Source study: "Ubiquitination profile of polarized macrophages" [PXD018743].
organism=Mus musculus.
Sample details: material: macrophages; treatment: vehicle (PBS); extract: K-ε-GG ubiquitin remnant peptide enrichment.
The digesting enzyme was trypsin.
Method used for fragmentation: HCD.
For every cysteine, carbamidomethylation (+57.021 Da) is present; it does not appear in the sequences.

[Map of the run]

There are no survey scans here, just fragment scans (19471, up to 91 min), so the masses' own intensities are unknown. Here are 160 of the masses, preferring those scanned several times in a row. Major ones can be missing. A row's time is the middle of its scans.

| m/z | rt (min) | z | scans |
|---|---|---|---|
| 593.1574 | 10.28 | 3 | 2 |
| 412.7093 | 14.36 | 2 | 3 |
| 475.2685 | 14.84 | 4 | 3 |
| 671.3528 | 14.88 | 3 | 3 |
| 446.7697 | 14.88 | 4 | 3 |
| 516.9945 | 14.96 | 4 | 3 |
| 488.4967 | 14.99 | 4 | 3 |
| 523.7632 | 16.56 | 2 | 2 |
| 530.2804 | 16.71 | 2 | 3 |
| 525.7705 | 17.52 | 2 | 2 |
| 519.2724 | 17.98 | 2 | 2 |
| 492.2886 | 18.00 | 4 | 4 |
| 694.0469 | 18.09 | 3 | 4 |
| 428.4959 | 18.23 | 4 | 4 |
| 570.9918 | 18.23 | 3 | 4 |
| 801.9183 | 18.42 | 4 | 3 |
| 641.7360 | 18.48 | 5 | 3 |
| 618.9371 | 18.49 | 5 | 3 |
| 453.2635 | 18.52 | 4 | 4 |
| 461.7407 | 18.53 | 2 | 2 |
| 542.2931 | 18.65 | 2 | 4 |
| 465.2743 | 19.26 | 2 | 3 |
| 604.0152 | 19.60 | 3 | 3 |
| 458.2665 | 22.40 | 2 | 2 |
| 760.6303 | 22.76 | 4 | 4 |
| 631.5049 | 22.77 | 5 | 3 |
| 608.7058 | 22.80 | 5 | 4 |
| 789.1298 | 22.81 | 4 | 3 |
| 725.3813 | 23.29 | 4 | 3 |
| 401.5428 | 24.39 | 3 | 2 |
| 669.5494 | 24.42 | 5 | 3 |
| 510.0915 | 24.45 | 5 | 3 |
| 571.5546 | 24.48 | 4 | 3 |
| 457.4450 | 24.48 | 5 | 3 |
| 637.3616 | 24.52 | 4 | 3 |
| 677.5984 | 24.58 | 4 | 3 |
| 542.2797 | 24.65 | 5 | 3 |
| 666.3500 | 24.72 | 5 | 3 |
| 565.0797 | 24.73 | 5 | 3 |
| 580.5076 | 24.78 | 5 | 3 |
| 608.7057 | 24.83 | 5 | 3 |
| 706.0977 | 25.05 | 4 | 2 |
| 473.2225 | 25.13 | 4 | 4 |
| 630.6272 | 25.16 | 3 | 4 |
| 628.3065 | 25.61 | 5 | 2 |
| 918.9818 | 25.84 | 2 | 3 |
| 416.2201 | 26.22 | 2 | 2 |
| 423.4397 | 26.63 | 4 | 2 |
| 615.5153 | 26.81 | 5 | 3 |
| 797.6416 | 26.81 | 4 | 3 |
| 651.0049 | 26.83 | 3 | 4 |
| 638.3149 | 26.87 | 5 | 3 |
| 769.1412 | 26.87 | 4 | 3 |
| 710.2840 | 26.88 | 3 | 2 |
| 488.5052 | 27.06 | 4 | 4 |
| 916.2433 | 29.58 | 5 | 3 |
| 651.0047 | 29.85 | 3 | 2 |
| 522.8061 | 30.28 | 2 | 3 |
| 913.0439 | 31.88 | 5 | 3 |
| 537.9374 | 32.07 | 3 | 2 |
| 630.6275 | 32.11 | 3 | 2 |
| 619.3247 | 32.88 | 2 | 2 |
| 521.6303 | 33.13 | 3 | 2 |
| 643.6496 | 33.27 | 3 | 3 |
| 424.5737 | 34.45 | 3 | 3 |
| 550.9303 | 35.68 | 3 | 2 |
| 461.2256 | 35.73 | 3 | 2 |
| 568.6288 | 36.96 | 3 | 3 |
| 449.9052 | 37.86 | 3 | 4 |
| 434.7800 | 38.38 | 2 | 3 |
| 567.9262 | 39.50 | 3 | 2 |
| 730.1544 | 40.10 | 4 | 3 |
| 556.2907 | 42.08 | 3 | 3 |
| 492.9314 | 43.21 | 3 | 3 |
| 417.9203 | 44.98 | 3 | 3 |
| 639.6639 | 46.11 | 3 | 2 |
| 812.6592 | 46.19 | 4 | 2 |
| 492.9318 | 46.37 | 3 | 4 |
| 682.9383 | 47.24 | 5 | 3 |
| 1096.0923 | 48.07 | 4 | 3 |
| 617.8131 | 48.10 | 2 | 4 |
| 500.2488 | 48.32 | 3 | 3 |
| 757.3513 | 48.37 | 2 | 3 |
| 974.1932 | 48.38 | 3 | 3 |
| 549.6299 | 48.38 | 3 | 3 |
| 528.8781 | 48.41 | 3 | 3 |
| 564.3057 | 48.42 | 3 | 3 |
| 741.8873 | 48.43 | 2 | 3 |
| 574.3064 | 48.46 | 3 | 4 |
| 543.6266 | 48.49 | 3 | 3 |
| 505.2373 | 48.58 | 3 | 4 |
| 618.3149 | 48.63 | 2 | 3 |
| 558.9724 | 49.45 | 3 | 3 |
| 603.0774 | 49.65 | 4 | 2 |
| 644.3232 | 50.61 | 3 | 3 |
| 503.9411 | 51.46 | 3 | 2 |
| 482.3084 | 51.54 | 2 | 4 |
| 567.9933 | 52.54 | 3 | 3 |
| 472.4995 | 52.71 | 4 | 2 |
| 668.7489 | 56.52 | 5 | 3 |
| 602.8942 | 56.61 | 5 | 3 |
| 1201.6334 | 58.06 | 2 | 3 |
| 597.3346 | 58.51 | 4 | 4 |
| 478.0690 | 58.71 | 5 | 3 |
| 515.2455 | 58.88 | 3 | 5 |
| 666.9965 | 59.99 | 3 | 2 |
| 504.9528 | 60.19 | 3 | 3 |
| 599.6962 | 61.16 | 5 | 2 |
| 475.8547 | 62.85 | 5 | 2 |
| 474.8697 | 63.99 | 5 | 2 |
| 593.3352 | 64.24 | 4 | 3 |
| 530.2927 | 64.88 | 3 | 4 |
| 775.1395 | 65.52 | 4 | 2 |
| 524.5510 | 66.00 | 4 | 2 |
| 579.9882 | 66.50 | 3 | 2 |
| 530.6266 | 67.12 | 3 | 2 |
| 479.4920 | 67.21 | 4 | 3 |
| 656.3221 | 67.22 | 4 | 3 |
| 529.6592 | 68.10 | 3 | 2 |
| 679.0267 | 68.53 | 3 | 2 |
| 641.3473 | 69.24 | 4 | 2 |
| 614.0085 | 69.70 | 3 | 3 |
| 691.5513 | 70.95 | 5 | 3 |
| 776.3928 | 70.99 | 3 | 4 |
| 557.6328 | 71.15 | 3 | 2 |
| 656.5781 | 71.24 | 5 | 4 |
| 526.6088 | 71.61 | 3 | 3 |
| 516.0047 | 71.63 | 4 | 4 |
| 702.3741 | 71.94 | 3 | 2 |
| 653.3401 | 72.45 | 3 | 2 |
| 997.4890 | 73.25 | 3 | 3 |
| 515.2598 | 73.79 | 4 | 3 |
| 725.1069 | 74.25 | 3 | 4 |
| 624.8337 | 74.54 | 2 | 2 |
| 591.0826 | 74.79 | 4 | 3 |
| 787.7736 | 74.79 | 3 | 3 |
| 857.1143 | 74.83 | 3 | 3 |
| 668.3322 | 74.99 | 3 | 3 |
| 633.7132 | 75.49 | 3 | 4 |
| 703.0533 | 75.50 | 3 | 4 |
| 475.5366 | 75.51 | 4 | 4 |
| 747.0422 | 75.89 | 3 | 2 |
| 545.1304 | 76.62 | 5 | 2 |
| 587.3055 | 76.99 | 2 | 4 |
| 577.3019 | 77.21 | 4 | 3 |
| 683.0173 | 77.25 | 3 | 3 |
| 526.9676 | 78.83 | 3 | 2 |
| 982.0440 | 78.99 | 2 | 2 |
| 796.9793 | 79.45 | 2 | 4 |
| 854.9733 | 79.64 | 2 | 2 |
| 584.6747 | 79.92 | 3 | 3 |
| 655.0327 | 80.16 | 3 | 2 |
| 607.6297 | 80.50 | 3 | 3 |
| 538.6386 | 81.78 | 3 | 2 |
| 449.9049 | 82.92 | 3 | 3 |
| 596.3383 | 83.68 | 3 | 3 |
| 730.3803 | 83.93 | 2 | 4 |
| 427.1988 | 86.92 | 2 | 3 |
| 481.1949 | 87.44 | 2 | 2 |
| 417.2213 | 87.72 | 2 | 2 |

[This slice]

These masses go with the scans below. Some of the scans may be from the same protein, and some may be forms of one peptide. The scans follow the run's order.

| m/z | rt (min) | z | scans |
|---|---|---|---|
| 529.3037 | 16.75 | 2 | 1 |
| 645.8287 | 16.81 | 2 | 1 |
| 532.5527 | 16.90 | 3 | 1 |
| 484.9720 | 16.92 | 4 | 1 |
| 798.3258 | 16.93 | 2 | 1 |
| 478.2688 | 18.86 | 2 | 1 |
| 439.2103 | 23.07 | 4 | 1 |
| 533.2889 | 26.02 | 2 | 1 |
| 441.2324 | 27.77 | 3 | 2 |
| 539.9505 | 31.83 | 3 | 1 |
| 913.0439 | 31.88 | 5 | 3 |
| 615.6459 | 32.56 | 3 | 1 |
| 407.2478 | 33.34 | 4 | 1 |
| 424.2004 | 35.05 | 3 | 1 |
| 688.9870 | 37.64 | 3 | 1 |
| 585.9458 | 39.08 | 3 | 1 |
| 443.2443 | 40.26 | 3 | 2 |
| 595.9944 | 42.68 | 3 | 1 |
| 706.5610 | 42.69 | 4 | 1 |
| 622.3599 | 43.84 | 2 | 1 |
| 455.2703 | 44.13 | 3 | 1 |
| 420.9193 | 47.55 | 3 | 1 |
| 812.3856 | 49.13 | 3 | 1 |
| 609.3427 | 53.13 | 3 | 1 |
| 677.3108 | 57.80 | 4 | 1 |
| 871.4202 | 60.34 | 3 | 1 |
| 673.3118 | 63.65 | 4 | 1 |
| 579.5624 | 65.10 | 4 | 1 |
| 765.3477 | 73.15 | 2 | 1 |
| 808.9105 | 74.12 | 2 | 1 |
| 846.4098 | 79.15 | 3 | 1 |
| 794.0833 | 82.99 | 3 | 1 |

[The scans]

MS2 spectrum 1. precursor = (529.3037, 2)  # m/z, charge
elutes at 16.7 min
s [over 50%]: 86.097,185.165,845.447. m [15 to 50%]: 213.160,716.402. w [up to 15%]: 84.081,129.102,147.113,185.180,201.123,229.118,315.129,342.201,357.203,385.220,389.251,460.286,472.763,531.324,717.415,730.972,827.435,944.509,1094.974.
Hits:
- IVEGQAAK(gg)K | 0.99
Peak identities: 84.081 is Imm-K-NH3, 86.097 is Imm-L/I, 129.102 is y1-H2O, 147.113 is y1, 185.165 is a2, 201.123 is VE-CO internal, 213.160 is b2, 229.118 is VE internal, 315.129 is EGQ internal, 342.201 is b3, 385.220 is AAK(gg) internal, 389.251 is y2, 460.286 is y3, 472.763 is y8++, 531.324 is y4, 716.402 is y6, 827.435 is y7-H2O, 845.447 is y7, 944.509 is y8

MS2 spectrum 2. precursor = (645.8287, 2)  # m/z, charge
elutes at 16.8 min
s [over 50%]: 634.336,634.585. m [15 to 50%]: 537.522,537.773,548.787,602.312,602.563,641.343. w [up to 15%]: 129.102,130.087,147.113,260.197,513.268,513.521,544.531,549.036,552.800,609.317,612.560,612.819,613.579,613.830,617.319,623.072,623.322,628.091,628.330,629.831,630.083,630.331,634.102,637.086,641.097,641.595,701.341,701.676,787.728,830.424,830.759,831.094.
Hits:
- GEK(gg)KEESELK | 0.50
- GEKK(gg)EESELK | 0.40
Peak identities, assuming the first: 129.102 is y1-H2O, 130.087 is y1-NH3, 147.113 is y1, 260.197 is y2, 552.800 is y8++, 617.319 is y9++

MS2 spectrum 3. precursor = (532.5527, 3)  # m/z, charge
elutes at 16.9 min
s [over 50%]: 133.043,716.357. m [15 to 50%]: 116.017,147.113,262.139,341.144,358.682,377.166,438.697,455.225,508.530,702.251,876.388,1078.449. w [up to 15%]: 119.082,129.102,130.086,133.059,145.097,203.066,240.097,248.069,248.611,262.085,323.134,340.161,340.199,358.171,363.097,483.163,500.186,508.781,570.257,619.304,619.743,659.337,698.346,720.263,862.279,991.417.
Hits:
- QGATCSDCPK(gg)DDK | 0.99
Peak identities: 129.102 is y1-H2O, 130.086 is y1-NH3, 133.043 is Imm-C(cam), 147.113 is y1, 203.066 is SD internal, 240.097 is b3-NH3, 248.069 is CS internal, 262.085 is TC internal, 262.139 is y2, 340.161 is b4-H2O, 340.199 is PK(gg) internal, 341.144 is b4-NH3, 358.171 is b4, 358.682 is y5++, 363.097 is CSD internal, 377.166 is y3, 438.697 is y6++, 455.225 is PK(gg)D internal, 619.304 is y4, 619.743 is y9++, 698.346 is y5-H2O, 702.251 is b7-H2O, 716.357 is y5, 720.263 is b7, 862.279 is b8-H2O, 876.388 is y6, 991.417 is y7, 1078.449 is y8

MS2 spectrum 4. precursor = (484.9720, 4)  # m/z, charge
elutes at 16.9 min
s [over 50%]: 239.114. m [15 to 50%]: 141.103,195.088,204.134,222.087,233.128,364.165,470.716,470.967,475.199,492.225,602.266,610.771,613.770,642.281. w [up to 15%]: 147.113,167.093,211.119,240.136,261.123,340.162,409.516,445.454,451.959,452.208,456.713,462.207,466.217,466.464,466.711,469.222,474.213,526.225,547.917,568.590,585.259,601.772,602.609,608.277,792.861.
Hits:
- THTGEKPYECK(gg)QCGK | 0.95
- THTGEK(gg)PYECKQCGK | 0.05
Peak identities, assuming the first: 147.113 is y1, 204.134 is y2, 211.119 is a2, 233.128 is PY-CO internal, 239.114 is b2, 261.123 is PY internal, 340.162 is b3, 364.165 is y3, 474.213 is y4-H2O, 475.199 is y4-NH3, 492.225 is y4, 526.225 is b5, 642.281 is y9++

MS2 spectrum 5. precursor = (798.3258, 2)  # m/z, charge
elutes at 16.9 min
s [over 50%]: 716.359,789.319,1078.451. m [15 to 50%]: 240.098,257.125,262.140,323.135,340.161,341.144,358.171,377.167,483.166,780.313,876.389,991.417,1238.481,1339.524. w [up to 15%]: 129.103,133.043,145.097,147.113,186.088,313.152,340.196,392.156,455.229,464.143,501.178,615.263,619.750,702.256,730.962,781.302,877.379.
Same neutral mass as scan 3, at another charge and at about the same time. The peaks in common include scan 3's y1, y2, y3, y5, y6, y7, y8 and y9++.
Hits:
- QGATCSDCPK(gg)DDK | 0.99
Peak identities: 129.103 is y1-H2O, 133.043 is Imm-C(cam), 147.113 is y1, 186.088 is b2, 240.098 is b3-NH3, 257.125 is b3, 262.140 is y2, 340.161 is b4-H2O, 340.196 is PK(gg) internal, 341.144 is b4-NH3, 358.171 is b4, 377.167 is y3, 455.229 is PK(gg)D internal, 464.143 is TCSD internal, 501.178 is b5-NH3, 619.750 is y9++, 702.256 is b7-H2O, 716.359 is y5, 789.319 is prec-H2O++, 876.389 is y6, 991.417 is y7, 1078.451 is y8, 1238.481 is y9, 1339.524 is y10

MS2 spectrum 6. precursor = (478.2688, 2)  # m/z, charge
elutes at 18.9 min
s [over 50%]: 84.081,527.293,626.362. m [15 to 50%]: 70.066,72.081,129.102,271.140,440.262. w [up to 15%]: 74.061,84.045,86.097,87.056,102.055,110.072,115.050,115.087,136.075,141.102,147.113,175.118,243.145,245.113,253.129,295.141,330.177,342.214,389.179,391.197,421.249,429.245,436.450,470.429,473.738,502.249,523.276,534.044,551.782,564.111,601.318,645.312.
Hits:
- SK(gg)VSPPAR | 0.98
Peak identities: 70.066 is Imm-P, 72.081 is Imm-V, 175.118 is y1, 330.177 is b2, 342.214 is K(gg)V internal, 429.245 is b3, 440.262 is y4, 527.293 is y5, 626.362 is y6

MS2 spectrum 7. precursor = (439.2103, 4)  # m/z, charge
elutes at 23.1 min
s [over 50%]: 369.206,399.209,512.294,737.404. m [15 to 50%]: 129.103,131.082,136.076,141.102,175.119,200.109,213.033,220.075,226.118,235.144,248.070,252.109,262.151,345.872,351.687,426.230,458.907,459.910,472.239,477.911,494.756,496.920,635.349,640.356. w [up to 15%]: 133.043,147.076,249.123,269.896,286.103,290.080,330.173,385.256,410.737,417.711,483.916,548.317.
Hits:
- SCEFK(gg)HNPQLHSR | 0.99
Peak identities: 133.043 is Imm-C(cam), 175.119 is y1, 200.109 is y3++, 220.075 is a2, 226.118 is PQ internal, 248.070 is b2, 252.109 is HN internal, 262.151 is y2, 290.080 is CE internal, 330.173 is y8+++, 369.206 is y6++, 399.209 is y3, 417.711 is y7-NH3++, 426.230 is y7++, 459.910 is y10+++, 494.756 is y8++, 512.294 is y4, 640.356 is y5, 737.404 is y6

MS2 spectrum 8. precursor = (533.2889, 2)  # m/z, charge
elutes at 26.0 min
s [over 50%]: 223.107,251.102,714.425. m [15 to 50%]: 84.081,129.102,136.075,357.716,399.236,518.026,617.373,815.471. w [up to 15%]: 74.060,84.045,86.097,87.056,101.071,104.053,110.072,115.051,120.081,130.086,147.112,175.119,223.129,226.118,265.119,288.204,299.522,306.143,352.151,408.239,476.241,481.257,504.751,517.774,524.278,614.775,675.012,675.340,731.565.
Hits:
- SYTPSK(gg)IR | 0.98
Peak identities: 74.060 is Imm-T, 86.097 is Imm-L/I, 136.075 is Imm-Y, 175.119 is y1, 223.107 is a2, 251.102 is b2, 265.119 is YT internal, 288.204 is y2, 352.151 is b3, 357.716 is y5++, 399.236 is y6-H2O++, 408.239 is y6++, 481.257 is y7-NH3++, 524.278 is prec-H2O++, 617.373 is y4, 714.425 is y5, 815.471 is y6

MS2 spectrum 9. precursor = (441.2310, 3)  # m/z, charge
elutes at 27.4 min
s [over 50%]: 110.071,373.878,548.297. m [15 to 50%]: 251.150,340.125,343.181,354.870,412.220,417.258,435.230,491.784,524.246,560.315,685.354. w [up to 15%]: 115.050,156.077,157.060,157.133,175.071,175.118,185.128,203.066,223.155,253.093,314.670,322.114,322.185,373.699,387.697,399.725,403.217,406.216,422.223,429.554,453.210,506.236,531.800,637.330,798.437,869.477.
Hits:
- SDHLALHMK(gg)R | 0.99
Peak identities: 110.071 is Imm-H, 157.133 is LA-CO internal, 175.071 is a2, 175.118 is y1, 185.128 is LA internal, 203.066 is b2, 223.155 is HL-CO internal, 251.150 is HL internal, 253.093 is DH internal, 322.114 is b3-H2O, 322.185 is HLA internal, 340.125 is b3, 343.181 is y4++, 373.878 is y8+++, 387.697 is b7++, 399.725 is y5++, 412.220 is y9+++, 417.258 is y2, 435.230 is prec-H2O+++, 453.210 is b4, 491.784 is y7++, 506.236 is b5-H2O, 524.246 is b5, 548.297 is y3, 560.315 is y8++, 637.330 is b6, 685.354 is y4, 798.437 is y5, 869.477 is y6

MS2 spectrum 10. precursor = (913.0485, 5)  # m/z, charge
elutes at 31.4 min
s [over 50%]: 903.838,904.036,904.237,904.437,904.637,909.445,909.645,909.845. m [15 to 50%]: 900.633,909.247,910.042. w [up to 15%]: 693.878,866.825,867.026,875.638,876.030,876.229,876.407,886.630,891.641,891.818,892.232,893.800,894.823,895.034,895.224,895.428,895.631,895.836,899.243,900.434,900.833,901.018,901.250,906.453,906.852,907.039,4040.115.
Hits: no peptide assigned

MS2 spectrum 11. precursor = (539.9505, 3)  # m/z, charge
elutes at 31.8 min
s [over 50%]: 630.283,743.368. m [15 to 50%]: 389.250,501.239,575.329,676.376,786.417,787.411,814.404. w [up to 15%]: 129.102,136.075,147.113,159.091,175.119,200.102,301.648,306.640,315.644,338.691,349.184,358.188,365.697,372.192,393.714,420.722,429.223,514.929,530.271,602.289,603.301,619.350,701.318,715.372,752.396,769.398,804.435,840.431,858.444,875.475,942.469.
Hits:
- TRNEELAQTWK(gg)K | 0.98
Peak identities: 129.102 is y1-H2O, 147.113 is y1, 159.091 is Imm-W, 200.102 is AQ internal, 306.640 is b5-H2O++, 315.644 is b5++, 338.691 is y4++, 389.250 is y2, 393.714 is y5-H2O++, 429.223 is WK(gg) internal, 501.239 is b4, 530.271 is TWK(gg) internal, 575.329 is y3, 602.289 is a5, 630.283 is b5, 676.376 is y4, 715.372 is a6, 743.368 is b6, 786.417 is y5-H2O, 787.411 is y5-NH3, 804.435 is y5, 814.404 is b7, 858.444 is y6-NH3, 875.475 is y6, 942.469 is b8

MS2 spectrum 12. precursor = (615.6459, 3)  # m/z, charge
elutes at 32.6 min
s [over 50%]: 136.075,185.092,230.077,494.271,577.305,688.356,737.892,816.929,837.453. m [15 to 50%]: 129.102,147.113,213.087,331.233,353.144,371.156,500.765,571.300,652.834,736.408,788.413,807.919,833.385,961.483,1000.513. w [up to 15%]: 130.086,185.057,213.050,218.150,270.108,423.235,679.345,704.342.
Hits:
- DPGTVATK(gg)KEEEDLAK | 0.95
Peak identities: 129.102 is y1-H2O, 130.086 is y1-NH3, 147.113 is y1, 185.092 is a2, 213.087 is b2, 218.150 is y2, 270.108 is b3, 331.233 is y3, 353.144 is b4-H2O, 371.156 is b4, 571.300 is b10++, 577.305 is y15+++, 652.834 is y10++, 679.345 is y11-H2O++, 688.356 is y11++, 704.342 is y6, 737.892 is y12++, 788.413 is y13++, 807.919 is y14-H2O++, 816.929 is y14++, 833.385 is y7, 961.483 is y8

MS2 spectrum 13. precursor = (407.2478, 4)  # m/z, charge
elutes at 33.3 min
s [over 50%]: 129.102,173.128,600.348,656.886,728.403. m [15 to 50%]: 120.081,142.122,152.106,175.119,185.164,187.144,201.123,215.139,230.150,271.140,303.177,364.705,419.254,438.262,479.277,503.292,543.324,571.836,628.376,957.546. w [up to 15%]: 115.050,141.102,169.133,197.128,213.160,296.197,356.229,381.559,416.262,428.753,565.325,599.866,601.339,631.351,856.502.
Hits:
- LTVLK(gg)TKPQSIQR | 0.99
Peak identities: 173.128 is TV-CO internal, 175.119 is y1, 185.164 is VL-CO internal, 187.144 is a2, 197.128 is b2-H2O, 201.123 is TV internal, 213.160 is VL internal, 215.139 is b2, 230.150 is TK internal, 296.197 is b3-H2O, 303.177 is y2, 356.229 is LK(gg) internal, 364.705 is y6++, 416.262 is y3, 428.753 is y7++, 438.262 is y10+++, 479.277 is y8++, 503.292 is y4, 600.348 is y9++, 631.351 is y5, 656.886 is y10++, 728.403 is y6, 856.502 is y7, 957.546 is y8

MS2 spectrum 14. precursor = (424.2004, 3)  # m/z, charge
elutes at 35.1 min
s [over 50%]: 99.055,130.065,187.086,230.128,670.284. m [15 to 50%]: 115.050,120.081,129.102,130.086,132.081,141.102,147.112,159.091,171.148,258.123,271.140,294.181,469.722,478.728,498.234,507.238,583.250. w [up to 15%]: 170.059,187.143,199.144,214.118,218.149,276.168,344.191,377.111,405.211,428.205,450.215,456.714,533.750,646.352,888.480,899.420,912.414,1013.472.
Hits:
- AWTK(gg)SCEFK | 0.99
Peak identities: 120.081 is Imm-F, 129.102 is y1-H2O, 130.086 is y1-NH3, 147.112 is y1, 159.091 is Imm-W, 230.128 is a2, 258.123 is b2, 276.168 is y2-H2O, 294.181 is y2, 344.191 is TK(gg) internal, 377.111 is SCE internal, 405.211 is y3-H2O, 456.714 is y6++, 498.234 is y7-H2O++, 507.238 is y7++, 583.250 is y4, 670.284 is y5, 912.414 is y6, 1013.472 is y7

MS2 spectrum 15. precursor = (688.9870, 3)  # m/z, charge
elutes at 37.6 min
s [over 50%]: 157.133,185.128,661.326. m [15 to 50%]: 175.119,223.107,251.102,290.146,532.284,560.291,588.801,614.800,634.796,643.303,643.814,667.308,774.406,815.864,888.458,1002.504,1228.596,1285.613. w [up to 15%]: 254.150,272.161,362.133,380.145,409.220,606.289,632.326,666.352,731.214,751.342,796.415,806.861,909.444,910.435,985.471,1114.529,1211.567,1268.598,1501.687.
Hits:
- LASYESEGPENNIEK(gg)DR | 0.99
Peak identities: 157.133 is a2, 175.119 is y1, 185.128 is b2, 223.107 is SY-CO internal, 251.102 is SY internal, 254.150 is b3-H2O, 272.161 is b3, 290.146 is y2, 362.133 is SYE-H2O internal, 380.145 is SYE internal, 532.284 is y3, 606.289 is y9-NH3++, 614.800 is y9++, 634.796 is y10-NH3++, 661.326 is y4, 751.342 is y12++, 774.406 is y5, 806.861 is y13-H2O++, 815.864 is y13++, 888.458 is y6, 985.471 is y7-NH3, 1002.504 is y7, 1211.567 is y9-NH3, 1228.596 is y9, 1285.613 is y10, 1501.687 is y12

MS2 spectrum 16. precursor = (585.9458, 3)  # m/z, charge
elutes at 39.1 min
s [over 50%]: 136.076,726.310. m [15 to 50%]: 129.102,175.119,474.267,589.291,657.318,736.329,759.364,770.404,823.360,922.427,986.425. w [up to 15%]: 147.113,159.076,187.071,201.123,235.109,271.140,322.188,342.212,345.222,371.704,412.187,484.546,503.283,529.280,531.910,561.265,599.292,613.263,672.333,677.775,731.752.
Hits:
- VK(gg)GEEIYSM(ox)DEGIR | 0.99
Peak identities: 136.076 is Imm-Y, 159.076 is GE-CO internal, 175.119 is y1, 187.071 is GE internal, 342.212 is b2, 345.222 is y3, 412.187 is y7++, 474.267 is y4, 589.291 is y5, 657.318 is b5, 672.333 is y6-CH4SO, 726.310 is b12-NH3++, 736.329 is y6, 759.364 is y7-CH4SO, 770.404 is b6, 823.360 is y7, 922.427 is y8-CH4SO, 986.425 is y8

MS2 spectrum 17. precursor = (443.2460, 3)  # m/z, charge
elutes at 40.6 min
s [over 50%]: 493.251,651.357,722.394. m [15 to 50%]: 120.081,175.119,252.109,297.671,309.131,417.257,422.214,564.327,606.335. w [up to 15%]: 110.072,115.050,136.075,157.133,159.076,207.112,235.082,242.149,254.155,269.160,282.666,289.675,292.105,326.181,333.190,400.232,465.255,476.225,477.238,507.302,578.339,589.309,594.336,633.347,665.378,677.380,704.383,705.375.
Hits:
- NHGLALASFK(gg)R | 0.99
Peak identities: 110.072 is Imm-H, 120.081 is Imm-F, 159.076 is AS internal, 175.119 is y1, 235.082 is b2-NH3, 242.149 is GLA internal, 252.109 is b2, 282.666 is y3++, 292.105 is b3-NH3, 309.131 is b3, 326.181 is y4++, 400.232 is y2-NH3, 417.257 is y2, 422.214 is b4, 465.255 is a5, 476.225 is b5-NH3, 493.251 is b5, 564.327 is y3, 578.339 is a6, 589.309 is b6-NH3, 606.335 is b6, 633.347 is y4-H2O, 651.357 is y4, 704.383 is y5-H2O, 722.394 is y5

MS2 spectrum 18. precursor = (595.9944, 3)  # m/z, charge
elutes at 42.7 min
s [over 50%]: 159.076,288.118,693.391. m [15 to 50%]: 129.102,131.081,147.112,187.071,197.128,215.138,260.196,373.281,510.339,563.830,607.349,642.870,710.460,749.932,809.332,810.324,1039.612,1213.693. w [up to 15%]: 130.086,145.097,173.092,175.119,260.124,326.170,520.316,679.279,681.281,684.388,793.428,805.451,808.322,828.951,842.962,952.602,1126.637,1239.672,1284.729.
Hits:
- TGEITASSSK(gg)SLHLLK | 0.99
Peak identities: 129.102 is y1-H2O, 130.086 is y1-NH3, 131.081 is a2, 145.097 is TA-CO internal, 147.112 is y1, 159.076 is b2, 173.092 is TA internal, 187.071 is GE internal, 197.128 is IT-H2O internal, 215.138 is IT internal, 260.124 is a3, 260.196 is y2, 288.118 is b3, 373.281 is y3, 510.339 is y4, 520.316 is y8++, 563.830 is y9++, 607.349 is y10++, 642.870 is y11++, 684.388 is y12-H2O++, 693.391 is y12++, 710.460 is y6, 749.932 is y13++, 805.451 is y14-H2O++, 842.962 is y15++, 952.602 is y7, 1039.612 is y8, 1213.693 is y10, 1284.729 is y11

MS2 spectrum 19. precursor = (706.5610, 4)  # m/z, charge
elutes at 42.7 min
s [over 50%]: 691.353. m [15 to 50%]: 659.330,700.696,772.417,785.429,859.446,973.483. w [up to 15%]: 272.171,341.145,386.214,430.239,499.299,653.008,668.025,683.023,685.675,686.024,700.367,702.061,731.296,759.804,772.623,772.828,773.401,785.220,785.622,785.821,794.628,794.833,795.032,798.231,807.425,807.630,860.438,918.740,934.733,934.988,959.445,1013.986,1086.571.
Hits:
- QGATCSDCPKDDK(gg)CLNSLCINPR | 0.50
- QGATCSDCPK(gg)DDKCLNSLCINPR | 0.40
Peak identities, assuming the first: 272.171 is y2, 341.145 is b4-NH3, 386.214 is y3, 499.299 is y4, 659.330 is y5, 702.061 is prec-H2O++++, 772.417 is y6, 859.446 is y7, 973.483 is y8, 1086.571 is y9

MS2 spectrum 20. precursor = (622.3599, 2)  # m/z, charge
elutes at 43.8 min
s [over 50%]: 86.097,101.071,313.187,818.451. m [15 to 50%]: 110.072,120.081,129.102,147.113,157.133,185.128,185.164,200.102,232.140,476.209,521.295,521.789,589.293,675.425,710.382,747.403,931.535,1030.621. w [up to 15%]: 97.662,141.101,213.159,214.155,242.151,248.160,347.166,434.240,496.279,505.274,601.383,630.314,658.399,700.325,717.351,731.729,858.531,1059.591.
Hits:
- LAQIAK(gg)AWTK | 0.99
Peak identities: 86.097 is Imm-L/I, 101.071 is Imm-Q, 129.102 is y1-H2O, 147.113 is y1, 157.133 is a2, 185.128 is b2, 200.102 is AQ internal, 214.155 is QI-CO internal, 242.151 is QI internal, 248.160 is y2, 313.187 is b3, 434.240 is y3, 505.274 is y4, 521.295 is y8-H2O++, 521.789 is y8-NH3++, 818.451 is y6, 931.535 is y7, 1059.591 is y8

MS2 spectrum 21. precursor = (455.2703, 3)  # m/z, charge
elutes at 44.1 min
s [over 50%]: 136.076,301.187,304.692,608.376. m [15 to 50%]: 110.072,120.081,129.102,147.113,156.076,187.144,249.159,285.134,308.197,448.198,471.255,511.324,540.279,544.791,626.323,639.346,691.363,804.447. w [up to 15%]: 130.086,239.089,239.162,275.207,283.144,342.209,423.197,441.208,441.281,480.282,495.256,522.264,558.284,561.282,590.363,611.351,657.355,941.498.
Hits:
- ESK(gg)VVVPPLPGK | 0.99
Peak identities: 129.102 is y1-H2O, 130.086 is y1-NH3, 147.113 is y1, 301.187 is y3, 304.692 is y6++, 308.197 is PPL internal, 441.208 is b3-H2O, 441.281 is K(gg)VV internal, 511.324 is y5, 540.279 is b4-H2O, 558.284 is b4, 608.376 is y6, 639.346 is b5-H2O, 657.355 is b5

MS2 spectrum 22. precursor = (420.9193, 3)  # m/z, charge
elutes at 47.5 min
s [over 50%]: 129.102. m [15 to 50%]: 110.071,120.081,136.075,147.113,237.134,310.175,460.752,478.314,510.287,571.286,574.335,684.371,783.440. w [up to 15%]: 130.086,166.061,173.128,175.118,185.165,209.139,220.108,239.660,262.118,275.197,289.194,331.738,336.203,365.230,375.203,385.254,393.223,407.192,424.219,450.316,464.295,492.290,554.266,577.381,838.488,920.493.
Hits: not identified

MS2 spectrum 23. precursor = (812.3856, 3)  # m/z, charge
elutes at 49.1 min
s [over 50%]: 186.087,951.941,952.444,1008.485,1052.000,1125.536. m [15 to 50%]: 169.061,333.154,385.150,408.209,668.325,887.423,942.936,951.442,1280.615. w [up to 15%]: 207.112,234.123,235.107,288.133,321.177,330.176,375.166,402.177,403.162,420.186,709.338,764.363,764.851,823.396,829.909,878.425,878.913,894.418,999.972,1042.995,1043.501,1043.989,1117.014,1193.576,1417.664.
Hits:
- ANFSLEDIQHSK(gg)GPEPYSSSK | 0.99
Peak identities: 169.061 is b2-NH3, 186.087 is b2, 207.112 is FS-CO internal, 235.107 is FS internal, 321.177 is y3, 330.176 is SK(gg) internal, 333.154 is b3, 402.177 is b4-H2O, 403.162 is b4-NH3, 408.209 is y4, 420.186 is b4, 668.325 is y6, 709.338 is y12++, 764.363 is y13-H2O++, 764.851 is y13-NH3++, 829.909 is y14++, 878.913 is y15-NH3++, 887.423 is y15++, 894.418 is y8, 942.936 is y16-H2O++, 951.442 is y9, 951.941 is y16++, 952.444 is y16++ iso1, 999.972 is y17-NH3++, 1008.485 is y17++, 1042.995 is y18-H2O++, 1052.000 is y18++, 1117.014 is y19-NH3++, 1125.536 is y19++, 1193.576 is y10, 1280.615 is y11, 1417.664 is y12

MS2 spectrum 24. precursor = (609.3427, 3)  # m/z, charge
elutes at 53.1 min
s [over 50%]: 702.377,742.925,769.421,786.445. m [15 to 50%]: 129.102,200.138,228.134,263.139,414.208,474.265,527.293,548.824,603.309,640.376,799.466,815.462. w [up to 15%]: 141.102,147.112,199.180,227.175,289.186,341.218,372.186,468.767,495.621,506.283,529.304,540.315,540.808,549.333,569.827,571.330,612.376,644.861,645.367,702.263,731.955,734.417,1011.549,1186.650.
Hits:
- RQELLEK(gg)IVEGQAAK | 0.99
Peak identities: 129.102 is y1-H2O, 147.112 is y1, 199.180 is LL-CO internal, 200.138 is y2-H2O, 227.175 is LL internal, 289.186 is y3, 372.186 is EK(gg) internal, 414.208 is b3, 474.265 is y5, 506.283 is b7++, 527.293 is b4, 529.304 is y9++, 603.309 is y6, 640.376 is b5, 702.377 is y7, 769.421 is b6, 815.462 is y8, 1011.549 is b7, 1186.650 is y10

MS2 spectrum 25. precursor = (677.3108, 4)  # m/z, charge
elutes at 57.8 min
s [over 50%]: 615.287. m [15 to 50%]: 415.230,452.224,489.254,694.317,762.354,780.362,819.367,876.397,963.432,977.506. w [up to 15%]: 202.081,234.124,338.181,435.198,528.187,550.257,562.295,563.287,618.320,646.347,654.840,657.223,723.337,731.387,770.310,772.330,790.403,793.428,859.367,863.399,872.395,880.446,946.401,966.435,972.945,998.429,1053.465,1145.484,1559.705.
Hits:
- TAK(gg)FDILEHQM(ox)DPSSNFYNYR | 0.99
Peak identities: 202.081 is SN internal, 338.181 is y2, 415.230 is b3, 435.198 is y3-NH3, 452.224 is y3, 528.187 is HQM(ox)D internal, 562.295 is b4, 615.287 is y4, 618.320 is K(gg)FDI internal, 762.354 is y5, 780.362 is b12++, 790.403 is b6, 859.367 is y6-NH3, 863.399 is b14-H2O++, 872.395 is b14++, 876.397 is y6, 946.401 is y7-NH3, 963.432 is y7, 972.945 is b16++, 1559.705 is b12

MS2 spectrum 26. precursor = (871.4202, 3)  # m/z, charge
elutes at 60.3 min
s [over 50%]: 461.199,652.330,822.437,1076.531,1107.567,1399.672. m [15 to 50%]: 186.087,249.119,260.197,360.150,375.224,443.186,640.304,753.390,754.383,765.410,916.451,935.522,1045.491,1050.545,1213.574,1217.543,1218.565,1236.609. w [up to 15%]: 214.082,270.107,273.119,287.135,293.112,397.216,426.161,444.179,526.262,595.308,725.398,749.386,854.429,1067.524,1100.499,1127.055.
Hits:
- SSGQTPGK(gg)ENIYEGDLGLGGYDLK | 0.99
Peak identities: 186.087 is GQ internal, 214.082 is b3-H2O, 260.197 is y2, 273.119 is SGQ internal, 287.135 is GQT internal, 293.112 is YE internal, 360.150 is b4, 375.224 is y3, 397.216 is PGK(gg) internal, 443.186 is b5-H2O, 461.199 is b5, 526.262 is PGK(gg)E internal, 595.308 is y5, 640.304 is PGK(gg)EN internal, 652.330 is y6, 753.390 is PGK(gg)ENI internal, 765.410 is y7, 822.437 is y8, 935.522 is y9, 1050.545 is y10, 1067.524 is y19-H2O++, 1076.531 is y19++, 1100.499 is b10, 1107.567 is y11, 1127.055 is y20++, 1213.574 is b11, 1236.609 is y12, 1399.672 is y13

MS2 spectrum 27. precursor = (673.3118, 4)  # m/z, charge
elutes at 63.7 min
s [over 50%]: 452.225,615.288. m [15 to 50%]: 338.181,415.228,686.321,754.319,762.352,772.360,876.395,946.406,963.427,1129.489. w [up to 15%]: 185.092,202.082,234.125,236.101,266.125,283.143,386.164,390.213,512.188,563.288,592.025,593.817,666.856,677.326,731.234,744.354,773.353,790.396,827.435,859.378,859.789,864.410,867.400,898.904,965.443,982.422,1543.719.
Against scan 25, this peptide measures about 16.00 Da lighter. The peaks in common include that scan's b3, b6, y2, y3, y4, y5, y6 and y7. Moved by the same mass, divided by the ion's charge: scan 25's b12 to 1543.719, b12++ to 772.360, b14++ to 864.410.
Hits:
- TAK(gg)FDILEHQMDPSSNFYNYR | 0.99
Peak identities: 185.092 is PS internal, 202.082 is SN internal, 266.125 is HQ internal, 338.181 is y2, 386.164 is PSSN internal, 390.213 is K(gg)F internal, 415.228 is b3, 452.225 is y3, 512.188 is HQMD internal, 615.288 is y4, 677.326 is b5, 762.352 is y5, 772.360 is b12++, 790.396 is b6, 859.378 is y6-NH3, 864.410 is b14++, 876.395 is y6, 898.904 is b15-H2O++, 946.406 is y7-NH3, 963.427 is y7, 1129.489 is y9-H2O, 1543.719 is b12

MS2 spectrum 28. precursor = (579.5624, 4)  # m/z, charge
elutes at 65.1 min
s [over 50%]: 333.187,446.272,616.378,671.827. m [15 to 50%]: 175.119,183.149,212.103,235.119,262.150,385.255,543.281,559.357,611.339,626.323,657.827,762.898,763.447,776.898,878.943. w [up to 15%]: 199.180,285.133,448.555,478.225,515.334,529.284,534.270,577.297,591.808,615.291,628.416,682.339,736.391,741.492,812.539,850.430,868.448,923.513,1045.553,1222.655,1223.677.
Hits:
- LGCTHILLHHCPLFGLIASR | 0.99
Peak identities: 175.119 is y1, 262.150 is y2, 285.133 is b5++, 333.187 is y3, 446.272 is y4, 559.357 is y5, 591.808 is b10++, 616.378 is y6, 671.827 is b11++, 682.339 is b6, 763.447 is y7, 776.898 is b13++, 850.430 is b14++, 878.943 is b15++, 1045.553 is b9

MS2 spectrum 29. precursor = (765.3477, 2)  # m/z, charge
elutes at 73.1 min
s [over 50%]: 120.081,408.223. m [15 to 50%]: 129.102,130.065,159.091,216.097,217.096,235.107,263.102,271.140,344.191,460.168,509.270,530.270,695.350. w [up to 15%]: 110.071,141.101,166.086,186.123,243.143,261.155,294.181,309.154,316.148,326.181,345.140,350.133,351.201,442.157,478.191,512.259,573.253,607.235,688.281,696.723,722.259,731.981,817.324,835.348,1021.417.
Hits:
- FDSQEDLWTK(gg)F | 0.99
Peak identities: 120.081 is Imm-F, 159.091 is Imm-W, 166.086 is y1, 216.097 is SQ internal, 235.107 is a2, 263.102 is b2, 326.181 is TK(gg)-H2O internal, 344.191 is TK(gg) internal, 345.140 is SQE internal, 350.133 is b3, 408.223 is y2, 460.168 is DSQE internal, 478.191 is b4, 509.270 is y3, 512.259 is WTK(gg)-H2O internal, 530.270 is WTK(gg) internal, 607.235 is b5, 695.350 is y4, 722.259 is b6, 817.324 is b7-H2O, 835.348 is b7, 1021.417 is b8

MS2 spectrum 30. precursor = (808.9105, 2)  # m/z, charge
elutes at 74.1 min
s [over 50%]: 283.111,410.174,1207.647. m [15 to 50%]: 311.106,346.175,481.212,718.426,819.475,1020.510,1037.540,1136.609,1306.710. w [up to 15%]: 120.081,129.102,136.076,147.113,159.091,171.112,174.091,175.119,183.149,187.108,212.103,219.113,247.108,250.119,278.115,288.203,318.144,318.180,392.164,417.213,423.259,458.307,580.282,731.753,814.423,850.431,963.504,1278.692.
Hits: none found

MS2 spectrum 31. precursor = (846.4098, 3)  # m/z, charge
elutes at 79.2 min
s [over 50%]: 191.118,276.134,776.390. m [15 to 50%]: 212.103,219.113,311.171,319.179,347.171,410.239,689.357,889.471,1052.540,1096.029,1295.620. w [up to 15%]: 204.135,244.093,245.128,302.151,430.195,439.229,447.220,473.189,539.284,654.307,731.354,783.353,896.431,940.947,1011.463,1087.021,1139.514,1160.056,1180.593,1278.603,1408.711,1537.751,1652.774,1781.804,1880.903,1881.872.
Hits:
- AFGAPNVVEDEIDQYLSK(gg)QDGK | 0.99
Peak identities: 191.118 is a2, 204.135 is y2, 212.103 is PN internal, 219.113 is b2, 244.093 is DQ internal, 276.134 is b3, 311.171 is PNV internal, 319.179 is a4, 347.171 is b4, 410.239 is PNVV internal, 430.195 is y4-NH3, 447.220 is y4, 473.189 is VEDE internal, 539.284 is PNVVE internal, 654.307 is PNVVED internal, 689.357 is y5, 776.390 is y6, 889.471 is y7, 940.947 is y15++, 1052.540 is y8, 1087.021 is y18-H2O++, 1096.029 is y18++, 1160.056 is y20++, 1180.593 is y9, 1278.603 is y10-NH3, 1295.620 is y10, 1408.711 is y11, 1537.751 is y12, 1652.774 is y13, 1781.804 is y14

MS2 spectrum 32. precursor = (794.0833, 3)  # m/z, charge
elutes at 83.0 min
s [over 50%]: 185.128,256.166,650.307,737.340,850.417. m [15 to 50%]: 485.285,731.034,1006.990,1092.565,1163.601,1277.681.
Hits:
- LAALSQYEEVLAK(gg)LSSTATDR | 0.90
Peak identities: 185.128 is b2, 256.166 is b3, 650.307 is y6, 737.340 is y7, 850.417 is y8, 1092.565 is y9, 1163.601 is y10

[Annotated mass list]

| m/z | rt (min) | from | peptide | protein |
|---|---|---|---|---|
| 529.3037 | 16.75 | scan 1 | IVEGQAAK(gg)K | Tsen34 |
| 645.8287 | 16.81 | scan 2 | GEK(gg)KEESELK (site uncertain) | a variant or close relative of Klf6 |
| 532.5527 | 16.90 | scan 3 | QGATCSDCPK(gg)DDK | Glipr1 |
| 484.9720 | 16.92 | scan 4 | THTGEKPYECK(gg)QCGK (site uncertain) | a variant or close relative of Klf6 |
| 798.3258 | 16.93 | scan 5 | QGATCSDCPK(gg)DDK | Glipr1 |
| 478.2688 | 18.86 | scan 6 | SK(gg)VSPPAR | Glipr1 |
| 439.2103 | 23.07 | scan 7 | SCEFK(gg)HNPQLHSR | Glipr1 |
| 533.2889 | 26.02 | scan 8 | SYTPSK(gg)IR | Snx3 |
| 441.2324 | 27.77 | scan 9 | SDHLALHMK(gg)R | Klf6 (or a close relative) |
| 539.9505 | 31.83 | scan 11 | TRNEELAQTWK(gg)K | Nploc4 |
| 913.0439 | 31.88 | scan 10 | not assigned | - |
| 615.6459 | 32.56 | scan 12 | DPGTVATK(gg)KEEEDLAK | Stam |
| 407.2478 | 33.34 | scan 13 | LTVLK(gg)TKPQSIQR | Rasgef1b |
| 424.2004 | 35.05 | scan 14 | AWTK(gg)SCEFK | Glipr1 |
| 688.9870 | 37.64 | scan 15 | LASYESEGPENNIEK(gg)DR | Rasgef1b |
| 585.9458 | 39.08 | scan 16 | VK(gg)GEEIYSM(ox)DEGIR | Ipo9 |
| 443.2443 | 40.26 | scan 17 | NHGLALASFK(gg)R | Tsen34 |
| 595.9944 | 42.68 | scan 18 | TGEITASSSK(gg)SLHLLK | Nploc4 |
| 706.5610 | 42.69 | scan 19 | QGATCSDCPKDDK(gg)CLNSLCINPR (site uncertain) | Glipr1 |
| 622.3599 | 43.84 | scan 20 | LAQIAK(gg)AWTK | Glipr1 |
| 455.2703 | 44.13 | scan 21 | ESK(gg)VVVPPLPGK | Snx3 |
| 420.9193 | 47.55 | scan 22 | not assigned | - |
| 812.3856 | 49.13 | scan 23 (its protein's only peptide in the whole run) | ANFSLEDIQHSK(gg)GPEPYSSSK | Hsd17b7 (rests on one peptide) |
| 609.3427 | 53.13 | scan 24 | RQELLEK(gg)IVEGQAAK | Tsen34 |
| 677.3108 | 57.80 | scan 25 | TAK(gg)FDILEHQM(ox)DPSSNFYNYR | Rasgef1b |
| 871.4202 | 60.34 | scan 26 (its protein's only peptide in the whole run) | SSGQTPGK(gg)ENIYEGDLGLGGYDLK | Slc9a9 (rests on one peptide) |
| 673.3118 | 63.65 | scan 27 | TAK(gg)FDILEHQMDPSSNFYNYR | Rasgef1b |
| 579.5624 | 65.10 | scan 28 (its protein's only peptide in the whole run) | LGCTHILLHHCPLFGLIASR | Hps6 (rests on one peptide) |
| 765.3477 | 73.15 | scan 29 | FDSQEDLWTK(gg)F | Klf6 |
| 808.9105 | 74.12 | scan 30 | not assigned | - |
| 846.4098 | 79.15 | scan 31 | AFGAPNVVEDEIDQYLSK(gg)QDGK | Nploc4 |
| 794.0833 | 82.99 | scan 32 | LAALSQYEEVLAK(gg)LSSTATDR | Rasgef1b |

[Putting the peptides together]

- Scans 1, 17 and 24: 3 peptides of tRNA-splicing endonuclease subunit Sen34 (Tsen34, Q8BMZ5). These scans cover residues 78-88 and 109-124 of its 316 residues.
- Scans 2, 4, 9 and 29: 4 peptides of Krueppel-like factor 6 (Klf6, O08584) or of its close relatives.
- Scans 3, 5, 6, 7, 14, 19 and 20: 6 peptides of Glioma pathogenesis-related protein 1 (Glipr1, Q9CWG1). These scans cover residues 46-53, 64-86 and 177-199 of its 255 residues.
- Scans 8 and 21: 2 peptides of Sorting nexin-3 (Snx3, O70492). These scans cover residues 84-95 and 153-160 of its 162 residues.
- Scans 11, 18 and 31: 3 peptides of Nuclear protein localization protein 4 homolog (Nploc4, P60670). These scans cover residues 53-68, 99-120 and 534-545 of its 608 residues.
- Scans 13, 15, 25, 27 and 32: 4 peptides of Ras-GEF domain-containing family member 1B (Rasgef1b, Q8JZL7). These scans cover residues 164-197, 329-349 and 445-461 of its 473 residues.